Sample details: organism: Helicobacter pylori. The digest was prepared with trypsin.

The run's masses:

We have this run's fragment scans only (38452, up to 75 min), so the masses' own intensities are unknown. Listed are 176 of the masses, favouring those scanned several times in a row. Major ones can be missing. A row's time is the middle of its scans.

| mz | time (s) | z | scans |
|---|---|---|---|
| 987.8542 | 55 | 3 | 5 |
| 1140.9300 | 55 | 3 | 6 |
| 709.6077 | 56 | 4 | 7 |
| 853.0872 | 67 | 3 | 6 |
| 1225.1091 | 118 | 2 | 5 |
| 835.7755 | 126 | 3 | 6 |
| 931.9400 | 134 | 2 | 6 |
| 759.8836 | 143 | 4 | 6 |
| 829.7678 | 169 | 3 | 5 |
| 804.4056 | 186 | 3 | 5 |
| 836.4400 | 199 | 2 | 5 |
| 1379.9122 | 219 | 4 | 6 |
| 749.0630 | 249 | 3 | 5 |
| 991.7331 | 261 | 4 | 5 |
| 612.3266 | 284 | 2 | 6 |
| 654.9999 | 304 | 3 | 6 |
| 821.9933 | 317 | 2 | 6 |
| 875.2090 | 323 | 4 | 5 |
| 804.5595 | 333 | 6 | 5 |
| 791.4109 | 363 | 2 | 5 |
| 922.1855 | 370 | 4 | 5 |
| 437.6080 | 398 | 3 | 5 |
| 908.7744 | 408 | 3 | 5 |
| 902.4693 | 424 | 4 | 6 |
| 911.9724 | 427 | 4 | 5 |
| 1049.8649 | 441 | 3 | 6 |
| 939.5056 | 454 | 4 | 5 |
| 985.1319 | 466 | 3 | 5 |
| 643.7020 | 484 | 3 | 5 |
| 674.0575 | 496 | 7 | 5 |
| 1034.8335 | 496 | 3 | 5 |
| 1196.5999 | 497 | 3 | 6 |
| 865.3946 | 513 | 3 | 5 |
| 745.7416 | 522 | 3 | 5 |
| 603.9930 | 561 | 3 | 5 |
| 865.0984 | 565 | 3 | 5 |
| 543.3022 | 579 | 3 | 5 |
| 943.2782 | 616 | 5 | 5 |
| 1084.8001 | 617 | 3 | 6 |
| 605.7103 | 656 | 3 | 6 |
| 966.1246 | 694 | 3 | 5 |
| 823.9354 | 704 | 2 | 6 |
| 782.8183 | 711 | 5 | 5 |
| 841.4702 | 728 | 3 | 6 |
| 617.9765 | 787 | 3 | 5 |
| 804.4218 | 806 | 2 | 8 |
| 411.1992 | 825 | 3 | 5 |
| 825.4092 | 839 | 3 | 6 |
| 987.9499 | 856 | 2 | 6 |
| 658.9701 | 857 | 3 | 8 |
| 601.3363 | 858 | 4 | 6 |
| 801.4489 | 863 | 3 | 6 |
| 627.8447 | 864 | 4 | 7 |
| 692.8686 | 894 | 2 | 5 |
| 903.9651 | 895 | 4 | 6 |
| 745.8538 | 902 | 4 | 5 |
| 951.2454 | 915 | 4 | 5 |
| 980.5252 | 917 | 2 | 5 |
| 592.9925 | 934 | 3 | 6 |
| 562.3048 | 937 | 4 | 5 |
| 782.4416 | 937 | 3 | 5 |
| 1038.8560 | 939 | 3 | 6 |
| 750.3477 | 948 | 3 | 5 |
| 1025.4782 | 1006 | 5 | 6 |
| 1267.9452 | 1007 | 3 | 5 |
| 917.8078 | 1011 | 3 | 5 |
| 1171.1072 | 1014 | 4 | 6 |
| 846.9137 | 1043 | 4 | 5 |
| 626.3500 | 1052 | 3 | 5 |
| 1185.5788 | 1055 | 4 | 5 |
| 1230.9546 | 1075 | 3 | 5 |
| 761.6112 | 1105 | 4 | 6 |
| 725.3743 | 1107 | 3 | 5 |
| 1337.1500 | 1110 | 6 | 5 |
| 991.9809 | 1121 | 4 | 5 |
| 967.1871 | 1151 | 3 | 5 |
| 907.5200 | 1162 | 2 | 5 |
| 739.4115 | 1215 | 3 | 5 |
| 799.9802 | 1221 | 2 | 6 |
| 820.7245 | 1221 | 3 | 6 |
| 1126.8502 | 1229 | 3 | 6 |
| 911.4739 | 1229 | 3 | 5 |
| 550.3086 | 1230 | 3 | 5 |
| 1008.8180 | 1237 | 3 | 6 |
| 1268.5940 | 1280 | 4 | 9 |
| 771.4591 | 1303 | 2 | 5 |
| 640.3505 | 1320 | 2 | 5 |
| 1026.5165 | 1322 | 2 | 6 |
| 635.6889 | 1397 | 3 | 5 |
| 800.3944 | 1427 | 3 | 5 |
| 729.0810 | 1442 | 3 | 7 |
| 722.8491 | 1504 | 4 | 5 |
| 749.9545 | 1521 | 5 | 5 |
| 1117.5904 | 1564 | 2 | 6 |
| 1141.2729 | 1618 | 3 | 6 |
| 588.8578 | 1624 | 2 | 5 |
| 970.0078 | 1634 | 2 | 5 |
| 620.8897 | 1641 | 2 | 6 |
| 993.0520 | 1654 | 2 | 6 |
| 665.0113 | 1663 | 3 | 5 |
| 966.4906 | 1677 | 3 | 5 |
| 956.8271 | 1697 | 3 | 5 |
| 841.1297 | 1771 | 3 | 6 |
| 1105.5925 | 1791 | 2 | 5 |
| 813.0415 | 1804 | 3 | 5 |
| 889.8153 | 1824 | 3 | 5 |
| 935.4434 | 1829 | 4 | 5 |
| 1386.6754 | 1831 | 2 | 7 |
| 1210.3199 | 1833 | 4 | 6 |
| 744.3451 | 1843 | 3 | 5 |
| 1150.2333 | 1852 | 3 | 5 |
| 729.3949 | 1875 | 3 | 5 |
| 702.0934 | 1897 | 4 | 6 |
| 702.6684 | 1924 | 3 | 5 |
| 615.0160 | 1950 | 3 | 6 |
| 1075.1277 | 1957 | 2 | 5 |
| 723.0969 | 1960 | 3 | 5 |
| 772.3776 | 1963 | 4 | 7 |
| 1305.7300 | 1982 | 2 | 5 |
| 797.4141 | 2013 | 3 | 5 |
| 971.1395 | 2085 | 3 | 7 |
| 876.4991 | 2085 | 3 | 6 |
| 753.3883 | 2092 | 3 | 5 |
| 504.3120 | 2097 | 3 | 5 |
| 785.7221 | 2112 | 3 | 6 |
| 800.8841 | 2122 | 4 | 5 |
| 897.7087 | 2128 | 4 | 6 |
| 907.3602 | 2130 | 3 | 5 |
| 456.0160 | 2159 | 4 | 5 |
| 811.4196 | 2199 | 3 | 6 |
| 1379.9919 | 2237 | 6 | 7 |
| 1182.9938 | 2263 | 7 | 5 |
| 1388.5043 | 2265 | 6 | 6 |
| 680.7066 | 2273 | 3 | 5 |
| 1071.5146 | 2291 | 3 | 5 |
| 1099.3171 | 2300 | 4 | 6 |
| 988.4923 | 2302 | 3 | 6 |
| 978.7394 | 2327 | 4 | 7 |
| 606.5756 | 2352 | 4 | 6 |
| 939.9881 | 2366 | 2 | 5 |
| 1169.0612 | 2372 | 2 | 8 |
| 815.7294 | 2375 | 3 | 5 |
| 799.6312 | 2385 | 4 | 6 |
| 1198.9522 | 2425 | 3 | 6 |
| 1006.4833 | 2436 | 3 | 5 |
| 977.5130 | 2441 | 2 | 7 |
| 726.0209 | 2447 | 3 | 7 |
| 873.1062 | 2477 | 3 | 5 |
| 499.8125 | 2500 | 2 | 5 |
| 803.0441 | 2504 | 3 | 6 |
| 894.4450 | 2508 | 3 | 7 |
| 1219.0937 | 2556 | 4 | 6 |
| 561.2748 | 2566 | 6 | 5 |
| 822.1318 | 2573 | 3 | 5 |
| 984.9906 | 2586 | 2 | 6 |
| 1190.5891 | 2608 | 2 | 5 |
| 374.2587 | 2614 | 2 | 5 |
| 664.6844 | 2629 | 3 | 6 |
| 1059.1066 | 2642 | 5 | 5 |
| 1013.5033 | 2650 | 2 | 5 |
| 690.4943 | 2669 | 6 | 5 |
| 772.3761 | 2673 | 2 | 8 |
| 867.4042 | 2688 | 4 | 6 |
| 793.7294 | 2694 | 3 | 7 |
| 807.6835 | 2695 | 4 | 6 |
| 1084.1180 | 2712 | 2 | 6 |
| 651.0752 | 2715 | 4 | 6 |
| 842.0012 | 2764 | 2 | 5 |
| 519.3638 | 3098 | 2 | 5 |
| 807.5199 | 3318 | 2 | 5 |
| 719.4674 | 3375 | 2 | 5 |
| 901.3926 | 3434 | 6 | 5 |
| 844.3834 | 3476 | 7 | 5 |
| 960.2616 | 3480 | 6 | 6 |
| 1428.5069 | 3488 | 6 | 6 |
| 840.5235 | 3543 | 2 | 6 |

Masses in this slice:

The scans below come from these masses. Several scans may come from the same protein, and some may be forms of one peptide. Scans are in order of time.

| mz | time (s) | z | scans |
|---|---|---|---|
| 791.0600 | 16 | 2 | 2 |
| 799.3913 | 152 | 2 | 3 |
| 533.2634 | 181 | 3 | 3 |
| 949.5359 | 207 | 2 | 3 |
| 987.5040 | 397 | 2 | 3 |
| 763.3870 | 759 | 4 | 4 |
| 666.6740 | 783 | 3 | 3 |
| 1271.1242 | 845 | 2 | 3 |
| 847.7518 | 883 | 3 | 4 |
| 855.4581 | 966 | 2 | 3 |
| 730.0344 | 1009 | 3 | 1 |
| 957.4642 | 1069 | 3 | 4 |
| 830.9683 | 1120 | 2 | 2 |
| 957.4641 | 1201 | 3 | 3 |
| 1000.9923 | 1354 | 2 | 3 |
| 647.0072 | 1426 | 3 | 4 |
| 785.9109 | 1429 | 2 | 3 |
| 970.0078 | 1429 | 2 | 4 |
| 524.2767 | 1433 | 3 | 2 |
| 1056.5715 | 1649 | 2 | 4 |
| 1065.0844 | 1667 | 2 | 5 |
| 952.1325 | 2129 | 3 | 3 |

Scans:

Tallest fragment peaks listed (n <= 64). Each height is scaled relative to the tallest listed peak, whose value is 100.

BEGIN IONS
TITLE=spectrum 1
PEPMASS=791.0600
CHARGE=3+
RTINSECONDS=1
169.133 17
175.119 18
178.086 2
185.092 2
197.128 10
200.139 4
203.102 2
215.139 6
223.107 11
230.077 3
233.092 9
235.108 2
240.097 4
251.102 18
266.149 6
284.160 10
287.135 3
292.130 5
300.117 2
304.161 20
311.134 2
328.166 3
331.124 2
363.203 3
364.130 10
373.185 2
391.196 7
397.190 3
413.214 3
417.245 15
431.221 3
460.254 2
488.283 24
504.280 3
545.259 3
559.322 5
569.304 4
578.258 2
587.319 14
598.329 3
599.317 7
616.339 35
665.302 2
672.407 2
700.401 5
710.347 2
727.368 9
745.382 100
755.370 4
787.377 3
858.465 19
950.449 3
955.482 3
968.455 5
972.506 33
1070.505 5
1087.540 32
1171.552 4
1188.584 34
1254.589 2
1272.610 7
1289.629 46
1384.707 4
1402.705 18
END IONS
Peptide: YSMPVSFGVLTTDNIEQAIER at M+1 0.90
Protein: 6,7-dimethyl-8-ribityllumazine synthase (ribH, A0A6F8EW73)
Peak assignments: internal-PV-CO at 169.133, y1 at 175.119, internal-TT-H2O at 185.092, internal-PV at 197.128, internal-TT at 203.102, internal-LT at 215.139, a2 at 223.107, internal-DN at 230.077, b2-H2O at 233.092, internal-SF at 235.108, b2 at 251.102, internal-PVS-H2O at 266.149, internal-PVS at 284.160, y2-NH3 at 287.135, internal-SFG at 292.130, y2 at 304.161, internal-MPV at 328.166, internal-TDN at 331.124, b3-H2O at 364.130, internal-VSFG at 391.196, y3 at 417.245, y4 at 488.283, b5 at 578.258, internal-PVSFGV at 587.319, y5-H2O at 598.329, y5-NH3 at 599.317, y5 at 616.339, b6 at 665.302, y6-H2O at 727.368, y6 at 745.382, y7 at 858.465, b9-H2O at 950.449, y8-NH3 at 955.482, b9 at 968.455, y8 at 972.506, y9-NH3 at 1070.505, y9 at 1087.540, y10-NH3 at 1171.552, y10 at 1188.584, y11-NH3 at 1272.610, y11 at 1289.629, y12-H2O at 1384.707, y12 at 1402.705

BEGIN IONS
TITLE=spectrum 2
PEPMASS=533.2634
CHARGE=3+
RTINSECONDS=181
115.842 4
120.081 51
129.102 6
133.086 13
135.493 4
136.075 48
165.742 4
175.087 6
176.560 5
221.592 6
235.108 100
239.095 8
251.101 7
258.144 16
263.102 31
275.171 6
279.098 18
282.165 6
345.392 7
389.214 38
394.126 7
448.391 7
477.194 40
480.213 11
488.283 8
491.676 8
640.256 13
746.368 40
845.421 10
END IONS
Peptide: DFVDYIVEEVNQK 0.99
Protein: Uncharacterized metallophosphoesterase HP_1044 (HP_1044, O25685)
Peak assignments: F immonium at 120.081, y1-H2O at 129.102, Y immonium at 136.075, a2 at 235.108, internal-DY-CO at 251.101, y2-NH3 at 258.144, b2 at 263.102, y2 at 275.171, internal-DY at 279.098, y3 at 389.214, b4 at 477.194, y4 at 488.283, b5 at 640.256, y6 at 746.368

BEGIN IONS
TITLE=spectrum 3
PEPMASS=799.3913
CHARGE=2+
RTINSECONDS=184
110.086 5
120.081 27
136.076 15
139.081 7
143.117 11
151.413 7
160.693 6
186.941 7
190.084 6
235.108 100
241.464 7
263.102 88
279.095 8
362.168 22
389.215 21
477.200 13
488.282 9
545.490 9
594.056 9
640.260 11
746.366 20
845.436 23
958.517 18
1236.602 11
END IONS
Same neutral mass as scan 2, in a different charge state and at about the same time. The peaks in common include scan 2's b2, b4, b5, y3, y4 and y6.
Peptide: DFVDYIVEEVNQK 0.99
Protein: Uncharacterized metallophosphoesterase HP_1044 (HP_1044, O25685)
Peak assignments: F immonium at 120.081, Y immonium at 136.076, a2 at 235.108, b2 at 263.102, internal-DY at 279.095, b3 at 362.168, y3 at 389.215, b4 at 477.200, y4 at 488.282, b5 at 640.260, y6 at 746.366, y7 at 845.436, y8 at 958.517, y10 at 1236.602

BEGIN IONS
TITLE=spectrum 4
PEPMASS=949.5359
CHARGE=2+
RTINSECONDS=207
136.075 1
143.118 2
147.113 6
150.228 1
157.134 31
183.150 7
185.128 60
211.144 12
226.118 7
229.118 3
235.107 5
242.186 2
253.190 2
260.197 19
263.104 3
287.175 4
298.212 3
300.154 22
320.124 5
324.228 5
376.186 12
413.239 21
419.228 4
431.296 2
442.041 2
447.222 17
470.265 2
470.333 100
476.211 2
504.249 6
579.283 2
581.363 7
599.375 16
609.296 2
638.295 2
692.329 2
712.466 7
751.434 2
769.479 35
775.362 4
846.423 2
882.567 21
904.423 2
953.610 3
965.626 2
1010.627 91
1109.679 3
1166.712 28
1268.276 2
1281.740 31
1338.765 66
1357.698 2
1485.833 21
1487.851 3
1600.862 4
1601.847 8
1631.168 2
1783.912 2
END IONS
Peptide: IALDFGN[+0.9840]GVGALGLEPILK 0.99
Protein: Phosphomannomutase/phosphoglucomutase (HG562_06260, A0AAE7TRK4)
Peak assignments: y1 at 147.113, a2 at 157.134, internal-PI-CO at 183.150, b2 at 185.128, internal-PI at 211.144, internal-LD at 229.118, internal-DF-CO at 235.107, y2-H2O at 242.186, y2 at 260.197, internal-DF at 263.104, b3 at 298.212, internal-ALD at 300.154, internal-DFG at 320.124, internal-PIL at 324.228, internal-LDF at 376.186, b4 at 413.239, internal-ALDF at 447.222, y4 at 470.333, y5-H2O at 581.363, y5 at 599.375, y6 at 712.466, y7 at 769.479, y8 at 882.567, y9 at 953.610, y10 at 1010.627, y11 at 1109.679, y12 at 1166.712, y13 at 1281.740, y14 at 1338.765, y15 at 1485.833, y16 at 1600.862

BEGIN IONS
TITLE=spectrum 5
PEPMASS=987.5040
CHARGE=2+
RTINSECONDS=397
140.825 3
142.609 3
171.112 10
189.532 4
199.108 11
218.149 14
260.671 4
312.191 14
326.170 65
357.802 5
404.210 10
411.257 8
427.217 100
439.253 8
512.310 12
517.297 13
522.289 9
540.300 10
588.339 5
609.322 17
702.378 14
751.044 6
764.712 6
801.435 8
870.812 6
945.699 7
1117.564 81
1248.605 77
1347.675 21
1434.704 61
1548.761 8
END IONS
Peptide: TPLDISVMGC[+57.0215]VVNALGEAK 0.99
Protein: 4-hydroxy-3-methylbut-2-en-1-yl diphosphate synthase (flavodoxin) (ispG, Q9ZLL0)
Peak assignments: a2 at 171.112, b2 at 199.108, y2 at 218.149, b3 at 312.191, internal-PLD at 326.170, y4 at 404.210, b4 at 427.217, internal-PLDI at 439.253, a5 at 512.310, y5 at 517.297, b5-H2O at 522.289, b5 at 540.300, y6 at 588.339, b6-H2O at 609.322, y7 at 702.378, y11 at 1117.564, y12 at 1248.605, y13 at 1347.675, y14 at 1434.704

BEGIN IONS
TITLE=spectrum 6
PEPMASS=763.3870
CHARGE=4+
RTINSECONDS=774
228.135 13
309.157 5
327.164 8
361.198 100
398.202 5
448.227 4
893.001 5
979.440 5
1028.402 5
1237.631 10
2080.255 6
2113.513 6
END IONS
Peptide: NIPTQAGLGGGSADAGGLLYHLNHIFDWR 0.60
Protein: 4-(cytidine 5'-diphospho)-2-C-methyl-D-erythritol kinase (BIZ48_01610, A0A1Q9JA34), if the peptide is right
Peak assignments: b2 at 228.135, internal-PTQ-H2O at 309.157, internal-PTQ at 327.164, y2 at 361.198, internal-PTQA at 398.202, y9 at 1237.631

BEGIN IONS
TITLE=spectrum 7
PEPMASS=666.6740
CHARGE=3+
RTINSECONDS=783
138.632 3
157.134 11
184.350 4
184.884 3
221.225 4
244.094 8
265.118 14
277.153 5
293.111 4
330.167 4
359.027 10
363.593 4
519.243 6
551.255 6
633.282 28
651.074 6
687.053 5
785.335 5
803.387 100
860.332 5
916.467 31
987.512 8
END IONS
Peptide: EYYLTDLIALGINENEK 0.90
Protein: a variant or close relative of Bifunctional protein GlmU (glmU, A0A7K1P3M2)
Peak assignments: internal-NE at 244.094, a2 at 265.118, internal-YL at 277.153, b2 at 293.111, internal-LTD at 330.167, y4 at 519.243, b4-H2O at 551.255, y5 at 633.282, b6 at 785.335, y7 at 803.387, y8 at 916.467, y9 at 987.512

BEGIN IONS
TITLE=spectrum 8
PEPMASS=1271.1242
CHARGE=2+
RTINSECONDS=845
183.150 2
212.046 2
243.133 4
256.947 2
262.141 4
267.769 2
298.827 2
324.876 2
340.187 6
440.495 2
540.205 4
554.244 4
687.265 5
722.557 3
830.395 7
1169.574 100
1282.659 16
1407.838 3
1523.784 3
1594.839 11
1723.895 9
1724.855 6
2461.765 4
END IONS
Peptide: ENEQGFLEAQIIPIEYLEYDK 0.90
Protein: Lon protease (lon, A0A6F8EKQ1)
Peak assignments: internal-LE at 243.133, y2 at 262.141, internal-PIE at 340.187, b5-H2O at 540.205, y4 at 554.244, y6 at 830.395, y9 at 1169.574, y10 at 1282.659, y13 at 1594.839, y14 at 1723.895

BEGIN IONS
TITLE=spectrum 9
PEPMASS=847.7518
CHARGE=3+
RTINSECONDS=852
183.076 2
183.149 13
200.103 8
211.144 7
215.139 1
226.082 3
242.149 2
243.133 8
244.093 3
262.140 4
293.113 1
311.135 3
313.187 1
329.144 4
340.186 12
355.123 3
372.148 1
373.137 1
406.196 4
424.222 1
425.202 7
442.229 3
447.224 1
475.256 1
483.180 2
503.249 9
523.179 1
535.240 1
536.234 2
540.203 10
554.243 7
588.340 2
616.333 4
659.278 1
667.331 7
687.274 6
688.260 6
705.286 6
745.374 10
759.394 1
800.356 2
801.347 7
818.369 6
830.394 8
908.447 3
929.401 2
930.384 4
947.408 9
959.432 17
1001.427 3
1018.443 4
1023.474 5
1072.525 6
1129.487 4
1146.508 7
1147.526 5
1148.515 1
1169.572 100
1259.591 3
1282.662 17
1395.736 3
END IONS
Same neutral mass as scan 8, in a different charge state and at about the same time. Shared peaks include that scan's y2, y4, y6, y9 and y10.
Peptide: ENEQGFLEAQIIPIEYLEYDK 0.99
Protein: Lon protease (lon, A0A6F8EKQ1)
Peak assignments: internal-IP-CO at 183.149, internal-AQ at 200.103, internal-IP at 211.144, internal-LE-CO at 215.139, b2-H2O at 226.082, internal-QI at 242.149, internal-LE at 243.133, b2 at 244.093, y2 at 262.140, internal-EY at 293.113, internal-EAQ-H2O at 311.135, internal-AQI at 313.187, internal-EAQ at 329.144, internal-PIE at 340.186, b3-H2O at 355.123, b3 at 373.137, internal-IEY at 406.196, y3 at 425.202, internal-LEAQ at 442.229, internal-GFLE at 447.224, b4-H2O at 483.180, internal-PIEY at 503.249, internal-EYLE at 535.240, y4-H2O at 536.234, b5-H2O at 540.203, y4 at 554.243, internal-PIEYL at 616.333, y5 at 667.331, b6-H2O at 687.274, b6-NH3 at 688.260, b6 at 705.286, internal-PIEYLE at 745.374, b7-H2O at 800.356, b7-NH3 at 801.347, b7 at 818.369, y6 at 830.394, b8-H2O at 929.401, b8-NH3 at 930.384, b8 at 947.408, y7 at 959.432, b9-NH3 at 1001.427, b9 at 1018.443, y8 at 1072.525, b10-NH3 at 1129.487, b10 at 1146.508, y9 at 1169.572, b11 at 1259.591, y10 at 1282.662, y11 at 1395.736

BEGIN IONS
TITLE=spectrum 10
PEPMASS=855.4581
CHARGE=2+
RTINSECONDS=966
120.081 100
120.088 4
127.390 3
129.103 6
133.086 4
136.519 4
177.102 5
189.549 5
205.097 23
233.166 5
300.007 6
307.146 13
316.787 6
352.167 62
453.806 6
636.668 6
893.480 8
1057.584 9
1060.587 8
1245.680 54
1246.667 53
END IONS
Peptide: GFFIPPSALFC[+57.0215]NVLK 0.90
Protein: a variant or close relative of site-specific DNA-methyltransferase (adenine-specific) (BIZ48_03595, A0A1Q9J9G4)
Peak assignments: F immonium at 120.081, y1-H2O at 129.103, a2 at 177.102, b2 at 205.097, b3 at 352.167, y7 at 893.480, y11 at 1245.680

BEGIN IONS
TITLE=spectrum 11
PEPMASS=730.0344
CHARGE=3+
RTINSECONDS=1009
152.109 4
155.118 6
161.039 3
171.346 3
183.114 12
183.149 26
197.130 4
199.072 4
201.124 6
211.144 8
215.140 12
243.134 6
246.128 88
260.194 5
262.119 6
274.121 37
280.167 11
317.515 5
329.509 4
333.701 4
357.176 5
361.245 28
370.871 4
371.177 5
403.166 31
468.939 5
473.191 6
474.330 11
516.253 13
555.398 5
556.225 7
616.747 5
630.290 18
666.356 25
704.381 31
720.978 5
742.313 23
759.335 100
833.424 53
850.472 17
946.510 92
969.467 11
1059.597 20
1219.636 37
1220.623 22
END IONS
Peptide: C[+57.0215]IELNEPIC[+57.0215]ILEDDITLK 0.99
Protein: Lipooligosaccharide 5G8 epitope biosynthesis-associated protein (Lex2B) (B0X41_02535, A0AB36KMQ1)
Peak assignments: internal-PI-CO at 183.149, internal-IT-H2O at 197.130, internal-PI at 211.144, internal-IT at 215.140, internal-IE at 243.134, a2 at 246.128, y2 at 260.194, b2 at 274.121, internal-ELN at 357.176, y3 at 361.245, internal-PIC[+57.0215] at 371.177, b3 at 403.166, internal-LEDD at 473.191, y4 at 474.330, b4 at 516.253, b5 at 630.290, y6 at 704.381, b6-NH3 at 742.313, b6 at 759.335, y7 at 833.424, y8 at 946.510, b8 at 969.467, y9 at 1059.597, y10 at 1219.636

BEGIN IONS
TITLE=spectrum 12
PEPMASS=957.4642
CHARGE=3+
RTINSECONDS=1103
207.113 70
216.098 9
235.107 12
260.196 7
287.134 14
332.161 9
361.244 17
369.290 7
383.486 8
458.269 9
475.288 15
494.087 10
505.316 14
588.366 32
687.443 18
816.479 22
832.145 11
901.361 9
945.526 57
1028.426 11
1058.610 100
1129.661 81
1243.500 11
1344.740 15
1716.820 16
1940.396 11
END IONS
Peptide: YAPLSDEHTTM[+15.9949]TYSQALEEVLNTLK 0.98
Protein: M3 family oligoendopeptidase (F7218_01730, A0A7K1NZH6)
Peak assignments: a2 at 207.113, internal-SQ at 216.098, b2 at 235.107, y2 at 260.196, internal-SQA at 287.134, b3 at 332.161, y3 at 361.244, y4-NH3 at 458.269, y4 at 475.288, y5 at 588.366, y6 at 687.443, y7 at 816.479, y8 at 945.526, y9 at 1058.610, y10 at 1129.661, y12 at 1344.740

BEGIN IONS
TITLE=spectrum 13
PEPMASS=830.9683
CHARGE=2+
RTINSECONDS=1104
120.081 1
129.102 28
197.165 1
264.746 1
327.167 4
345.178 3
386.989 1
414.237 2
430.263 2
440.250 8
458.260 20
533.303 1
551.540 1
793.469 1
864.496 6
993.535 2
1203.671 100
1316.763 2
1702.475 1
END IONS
Peptide: DTKLPLEALFSTLGR 0.90
Protein: Nickel-dependent hydrogenase large subunit (F7218_07490, A0A7K1P1Y1)
Peak assignments: F immonium at 120.081, b3-H2O at 327.167, b3 at 345.178, a4 at 430.263, b4-H2O at 440.250, b4 at 458.260, y5 at 533.303, y8 at 864.496, y9 at 993.535, y11 at 1203.671, y12 at 1316.763

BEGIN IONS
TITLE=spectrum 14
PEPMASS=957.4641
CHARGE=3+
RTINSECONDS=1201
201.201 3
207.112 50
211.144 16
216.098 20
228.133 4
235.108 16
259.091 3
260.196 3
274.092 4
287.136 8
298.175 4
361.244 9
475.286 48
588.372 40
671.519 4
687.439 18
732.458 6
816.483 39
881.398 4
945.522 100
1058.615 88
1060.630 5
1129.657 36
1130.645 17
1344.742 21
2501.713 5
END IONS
The same precursor as scan 12, but 2 min later. Recurring here: that scan's y4, y5, y6, y7, y8, y9, y10 and y12.
Peptide: YAPLSDEHTTM[+15.9949]TYSQALEEVLNTLK 0.90
Protein: M3 family oligoendopeptidase (F7218_01730, A0A7K1NZH6)
Peak assignments: a2 at 207.112, internal-PL at 211.144, internal-SQ at 216.098, internal-LN at 228.133, b2 at 235.108, internal-EE at 259.091, y2 at 260.196, internal-SQA at 287.136, internal-PLS at 298.175, y3 at 361.244, y4 at 475.286, y5 at 588.372, y6 at 687.439, y7 at 816.483, y8 at 945.522, y9 at 1058.615, y10 at 1129.657, y12 at 1344.742

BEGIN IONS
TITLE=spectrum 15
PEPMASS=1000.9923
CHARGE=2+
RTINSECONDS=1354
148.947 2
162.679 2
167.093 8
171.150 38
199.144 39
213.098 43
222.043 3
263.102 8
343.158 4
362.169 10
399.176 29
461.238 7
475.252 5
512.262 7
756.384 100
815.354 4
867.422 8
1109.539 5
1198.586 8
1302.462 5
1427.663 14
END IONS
Peptide: VVFDLNDAEIEPFLWH[+57.0215] 0.90
Protein: a variant or close relative of ABC transporter substrate-binding protein (HG562_07875, A0AAE7TS00)
Peak assignments: a2 at 171.150, b2 at 199.144, y1 at 213.098, internal-FD at 263.102, internal-DLN at 343.158, internal-VFD at 362.169, y2 at 399.176, b4 at 461.238, internal-VFDL at 475.252, y3 at 512.262, y5 at 756.384, y6-H2O at 867.422, y8-H2O at 1109.539, y9 at 1198.586, y11 at 1427.663

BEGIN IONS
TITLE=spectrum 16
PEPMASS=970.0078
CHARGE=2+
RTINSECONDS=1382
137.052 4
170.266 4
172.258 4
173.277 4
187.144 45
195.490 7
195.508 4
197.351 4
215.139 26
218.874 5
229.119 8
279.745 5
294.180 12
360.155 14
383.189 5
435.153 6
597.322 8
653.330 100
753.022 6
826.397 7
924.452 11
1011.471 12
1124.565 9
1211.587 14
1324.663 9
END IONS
Peptide: TLIDATLSLSVGDPFDFK 0.90
Protein: L-glutamate gamma-semialdehyde dehydrogenase (A0A6F8ESG6)
Peak assignments: a2 at 187.144, b2 at 215.139, internal-ID at 229.119, y2 at 294.180, internal-DPF at 360.155, b6-H2O at 597.322, y5 at 653.330, y8 at 924.452, y9 at 1011.471, y10 at 1124.565, y11 at 1211.587, y12 at 1324.663

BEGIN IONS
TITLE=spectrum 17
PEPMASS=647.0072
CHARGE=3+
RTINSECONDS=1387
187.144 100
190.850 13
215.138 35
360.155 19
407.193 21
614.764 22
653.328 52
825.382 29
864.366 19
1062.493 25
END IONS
Peptide: TLIDATLSLSVGDPFDFK 0.60
Protein: L-glutamate gamma-semialdehyde dehydrogenase (A0A6F8ESG6), if the peptide is right
Peak assignments: a2 at 187.144, b2 at 215.138, internal-DPF at 360.155, y5 at 653.328, y7 at 825.382

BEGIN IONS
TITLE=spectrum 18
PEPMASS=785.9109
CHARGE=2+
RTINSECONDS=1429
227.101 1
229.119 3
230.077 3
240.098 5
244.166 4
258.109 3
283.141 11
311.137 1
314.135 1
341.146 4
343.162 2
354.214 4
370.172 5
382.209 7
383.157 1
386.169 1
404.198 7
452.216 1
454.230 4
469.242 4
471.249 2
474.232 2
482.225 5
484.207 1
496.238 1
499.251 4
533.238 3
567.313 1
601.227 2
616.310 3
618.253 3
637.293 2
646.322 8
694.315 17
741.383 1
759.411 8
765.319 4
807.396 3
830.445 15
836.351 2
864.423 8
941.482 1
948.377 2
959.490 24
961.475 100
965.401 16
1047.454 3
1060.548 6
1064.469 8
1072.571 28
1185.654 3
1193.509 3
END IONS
Peptide: GVDNLLEALLEC[+57.0215]PK 0.99
Protein: 4-hydroxy-tetrahydrodipicolinate reductase (dapB, A0ABD7CC77)
Peak assignments: y2 at 244.166, internal-DNL at 343.162, b4 at 386.169, y3 at 404.198, y8-H2O^2 at 471.249, b5-NH3 at 482.225, b5 at 499.251, y4 at 533.238, y5 at 646.322, b7 at 741.383, y6 at 759.411, y7 at 830.445, y8-H2O at 941.482, y8 at 959.490, y9 at 1072.571, y10 at 1185.654
Likely co-fragmented peptide: NPENYFAEVEQAAFAPSNVVPGIGYSPDR (4+), giving b3 at 341.146, y4 at 474.232, b5 at 618.253, y5 at 637.293, y6 at 694.315, b6 at 765.319, y7 at 807.396, y8 at 864.423, y9 at 961.475, b8 at 965.401, y10 at 1060.548, b9 at 1064.469, b10 at 1193.509

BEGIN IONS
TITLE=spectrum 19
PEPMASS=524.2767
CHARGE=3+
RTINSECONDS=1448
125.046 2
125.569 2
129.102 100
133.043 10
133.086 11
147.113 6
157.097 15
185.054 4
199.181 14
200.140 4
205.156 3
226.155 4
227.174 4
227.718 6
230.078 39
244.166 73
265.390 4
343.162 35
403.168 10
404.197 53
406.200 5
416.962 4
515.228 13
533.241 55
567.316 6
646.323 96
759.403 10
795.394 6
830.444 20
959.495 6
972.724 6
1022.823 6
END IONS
The same neutral mass as scan 18, at another charge and at about the same time. Recurring here: that scan's y2, y3, y4, y5, y6, y7 and y8.
Peptide: GVDNLLEALLEC[+57.0215]PK 0.99
Protein: 4-hydroxy-tetrahydrodipicolinate reductase (dapB, A0ABD7CC77)
Peak assignments: a2 at 129.102, C(cam) immonium at 133.043, y1 at 147.113, b2 at 157.097, internal-LL-CO at 199.181, y2-H2O at 226.155, internal-LL at 227.174, internal-DN at 230.078, y2 at 244.166, internal-DNL at 343.162, internal-LEC[+57.0215] at 403.168, y3 at 404.197, y4-H2O at 515.228, y4 at 533.241, y5 at 646.323, y6 at 759.403, b8-NH3 at 795.394, y7 at 830.444, y8 at 959.495

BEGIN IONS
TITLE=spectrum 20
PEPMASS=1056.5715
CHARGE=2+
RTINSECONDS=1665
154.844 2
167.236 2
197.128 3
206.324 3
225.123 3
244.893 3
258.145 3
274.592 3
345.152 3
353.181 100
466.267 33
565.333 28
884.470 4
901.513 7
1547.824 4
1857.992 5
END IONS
Peptide: [-17.0265]-QIQLVGDDLFVTNANILQK 0.45; else [-17.0265]-QIQLVGDDLFVTNANLLQK 0.45
Protein: a variant or close relative of Enolase (eno, P48285)
Peak assignments, assuming the first: a2 at 197.128, b2 at 225.123, y2-NH3 at 258.145, b3 at 353.181, b4 at 466.267, b5 at 565.333, y8-NH3 at 884.470, y8 at 901.513, y14 at 1547.824

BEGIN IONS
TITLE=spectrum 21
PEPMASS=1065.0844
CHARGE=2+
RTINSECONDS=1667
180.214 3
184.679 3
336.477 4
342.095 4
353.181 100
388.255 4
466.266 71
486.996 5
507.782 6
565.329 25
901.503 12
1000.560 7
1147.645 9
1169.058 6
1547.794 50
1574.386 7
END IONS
Peptide: QIQLVGDDLFVTNANILQK 0.45; else QIQLVGDDLFVTNANLLQK 0.45
Protein: a variant or close relative of Enolase (eno, P48285)
Peak assignments, assuming the first: b3-NH3 at 353.181, y3 at 388.255, b4-NH3 at 466.266, b5-NH3 at 565.329, y8 at 901.503, y9 at 1000.560, y10 at 1147.645, y14 at 1547.794

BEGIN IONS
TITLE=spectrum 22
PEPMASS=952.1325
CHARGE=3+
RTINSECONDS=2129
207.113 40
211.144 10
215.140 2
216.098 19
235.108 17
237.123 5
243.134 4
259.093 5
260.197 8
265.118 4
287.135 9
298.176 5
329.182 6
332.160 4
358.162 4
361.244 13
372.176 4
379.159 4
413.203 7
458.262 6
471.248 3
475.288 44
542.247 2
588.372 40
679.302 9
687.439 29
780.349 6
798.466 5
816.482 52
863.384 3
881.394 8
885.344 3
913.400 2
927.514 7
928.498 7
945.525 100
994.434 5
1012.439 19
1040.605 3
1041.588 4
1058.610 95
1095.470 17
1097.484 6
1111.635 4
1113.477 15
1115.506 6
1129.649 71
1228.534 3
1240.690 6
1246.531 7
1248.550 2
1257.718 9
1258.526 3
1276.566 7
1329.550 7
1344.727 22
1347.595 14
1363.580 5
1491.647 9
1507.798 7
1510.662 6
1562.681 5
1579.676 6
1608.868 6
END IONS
Relative to scan 14, the neutral mass is about 15.99 Da lighter. Shared peaks include that scan's y4, y5, y6, y7, y8, y9, y10 and y12.
Peptide: YAPLSDEHTTMTYSQALEEVLNTLK 0.99
Protein: M3 family oligoendopeptidase (F7218_01730, A0A7K1NZH6)
Peak assignments: a2 at 207.113, internal-PL at 211.144, internal-TL at 215.140, internal-SQ at 216.098, b2 at 235.108, internal-TY-CO at 237.123, internal-LE at 243.134, internal-EE at 259.093, y2 at 260.197, internal-TY at 265.118, internal-SQA at 287.135, internal-PLS at 298.176, internal-LNT at 329.182, b3 at 332.160, internal-EEV at 358.162, y3 at 361.244, internal-LEE at 372.176, internal-YSQ at 379.159, internal-PLSD at 413.203, y4-NH3 at 458.262, internal-LEEV at 471.248, y4 at 475.288, internal-PLSDE at 542.247, y5 at 588.372, internal-PLSDEH at 679.302, y6 at 687.439, y7-H2O at 798.466, y7 at 816.482, b15^2 at 863.384, b8 at 913.400, y8-H2O at 927.514, y8-NH3 at 928.498, y8 at 945.525, y9-H2O at 1040.605, y9-NH3 at 1041.588, y9 at 1058.610, b10-H2O at 1097.484, y10-H2O at 1111.635, b10 at 1115.506, y10 at 1129.649, b11-H2O at 1228.534, y11-NH3 at 1240.690, b11 at 1246.531, y11 at 1257.718, y12 at 1344.727, b12 at 1347.595, y13 at 1507.798, b13 at 1510.662, b14-H2O at 1579.676, y14 at 1608.868

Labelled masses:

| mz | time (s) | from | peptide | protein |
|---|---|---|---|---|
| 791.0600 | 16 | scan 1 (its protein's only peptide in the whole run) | YSMPVSFGVLTTDNIEQAIER at M+1 | ribH (rests on one peptide) |
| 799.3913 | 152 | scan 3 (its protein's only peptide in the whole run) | DFVDYIVEEVNQK | HP_1044 (rests on one peptide) |
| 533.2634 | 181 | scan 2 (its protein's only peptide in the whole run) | DFVDYIVEEVNQK | HP_1044 (rests on one peptide) |
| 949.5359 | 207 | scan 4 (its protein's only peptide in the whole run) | IALDFGN[+0.9840]GVGALGLEPILK | Phosphomannomutase/phosphoglucomutase (A0AAE7TRK4) (rests on one peptide) |
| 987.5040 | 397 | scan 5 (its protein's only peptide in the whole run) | TPLDISVMGC[+57.0215]VVNALGEAK | ispG (rests on one peptide) |
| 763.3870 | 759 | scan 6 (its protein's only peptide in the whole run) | NIPTQAGLGGGSADAGGLLYHLNHIFDWR (uncertain) | 4-(cytidine 5'-diphospho)-2-C-methyl-D-erythritol kinase (A0A1Q9JA34), if the peptide is right (rests on one peptide) |
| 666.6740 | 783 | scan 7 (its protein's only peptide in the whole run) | EYYLTDLIALGINENEK | a variant or close relative of glmU (rests on one peptide) |
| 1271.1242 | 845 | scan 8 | ENEQGFLEAQIIPIEYLEYDK | lon |
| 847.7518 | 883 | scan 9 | ENEQGFLEAQIIPIEYLEYDK | lon |
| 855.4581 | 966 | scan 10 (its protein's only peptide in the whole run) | GFFIPPSALFC[+57.0215]NVLK | a variant or close relative of site-specific DNA-methyltransferase (adenine-specific) (A0A1Q9J9G4) (rests on one peptide) |
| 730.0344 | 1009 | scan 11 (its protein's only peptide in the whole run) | C[+57.0215]IELNEPIC[+57.0215]ILEDDITLK | Lipooligosaccharide 5G8 epitope biosynthesis-associated protein (Lex2B) (A0AB36KMQ1) (rests on one peptide) |
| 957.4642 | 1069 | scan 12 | YAPLSDEHTTM[+15.9949]TYSQALEEVLNTLK | M3 family oligoendopeptidase (A0A7K1NZH6) |
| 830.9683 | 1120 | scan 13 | DTKLPLEALFSTLGR | Nickel-dependent hydrogenase large subunit (A0A7K1P1Y1) |
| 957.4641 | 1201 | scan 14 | YAPLSDEHTTM[+15.9949]TYSQALEEVLNTLK | M3 family oligoendopeptidase (A0A7K1NZH6) |
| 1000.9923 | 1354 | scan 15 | VVFDLNDAEIEPFLWH[+57.0215] | a variant or close relative of ABC transporter substrate-binding protein (A0AAE7TS00) |
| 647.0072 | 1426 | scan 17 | TLIDATLSLSVGDPFDFK (uncertain) | L-glutamate gamma-semialdehyde dehydrogenase (A0A6F8ESG6), if the peptide is right |
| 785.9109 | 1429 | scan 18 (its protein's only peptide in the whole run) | GVDNLLEALLEC[+57.0215]PK | dapB (rests on one peptide) |
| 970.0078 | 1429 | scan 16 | TLIDATLSLSVGDPFDFK | L-glutamate gamma-semialdehyde dehydrogenase (A0A6F8ESG6) |
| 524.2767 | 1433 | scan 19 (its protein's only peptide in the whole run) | GVDNLLEALLEC[+57.0215]PK | dapB (rests on one peptide) |
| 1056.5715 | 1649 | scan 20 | [-17.0265]-QIQLVGDDLFVTNANILQK (I or L uncertain) | a variant or close relative of eno |
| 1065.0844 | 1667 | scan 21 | QIQLVGDDLFVTNANILQK (I or L uncertain) | a variant or close relative of eno |
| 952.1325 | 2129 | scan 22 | YAPLSDEHTTMTYSQALEEVLNTLK | M3 family oligoendopeptidase (A0A7K1NZH6) |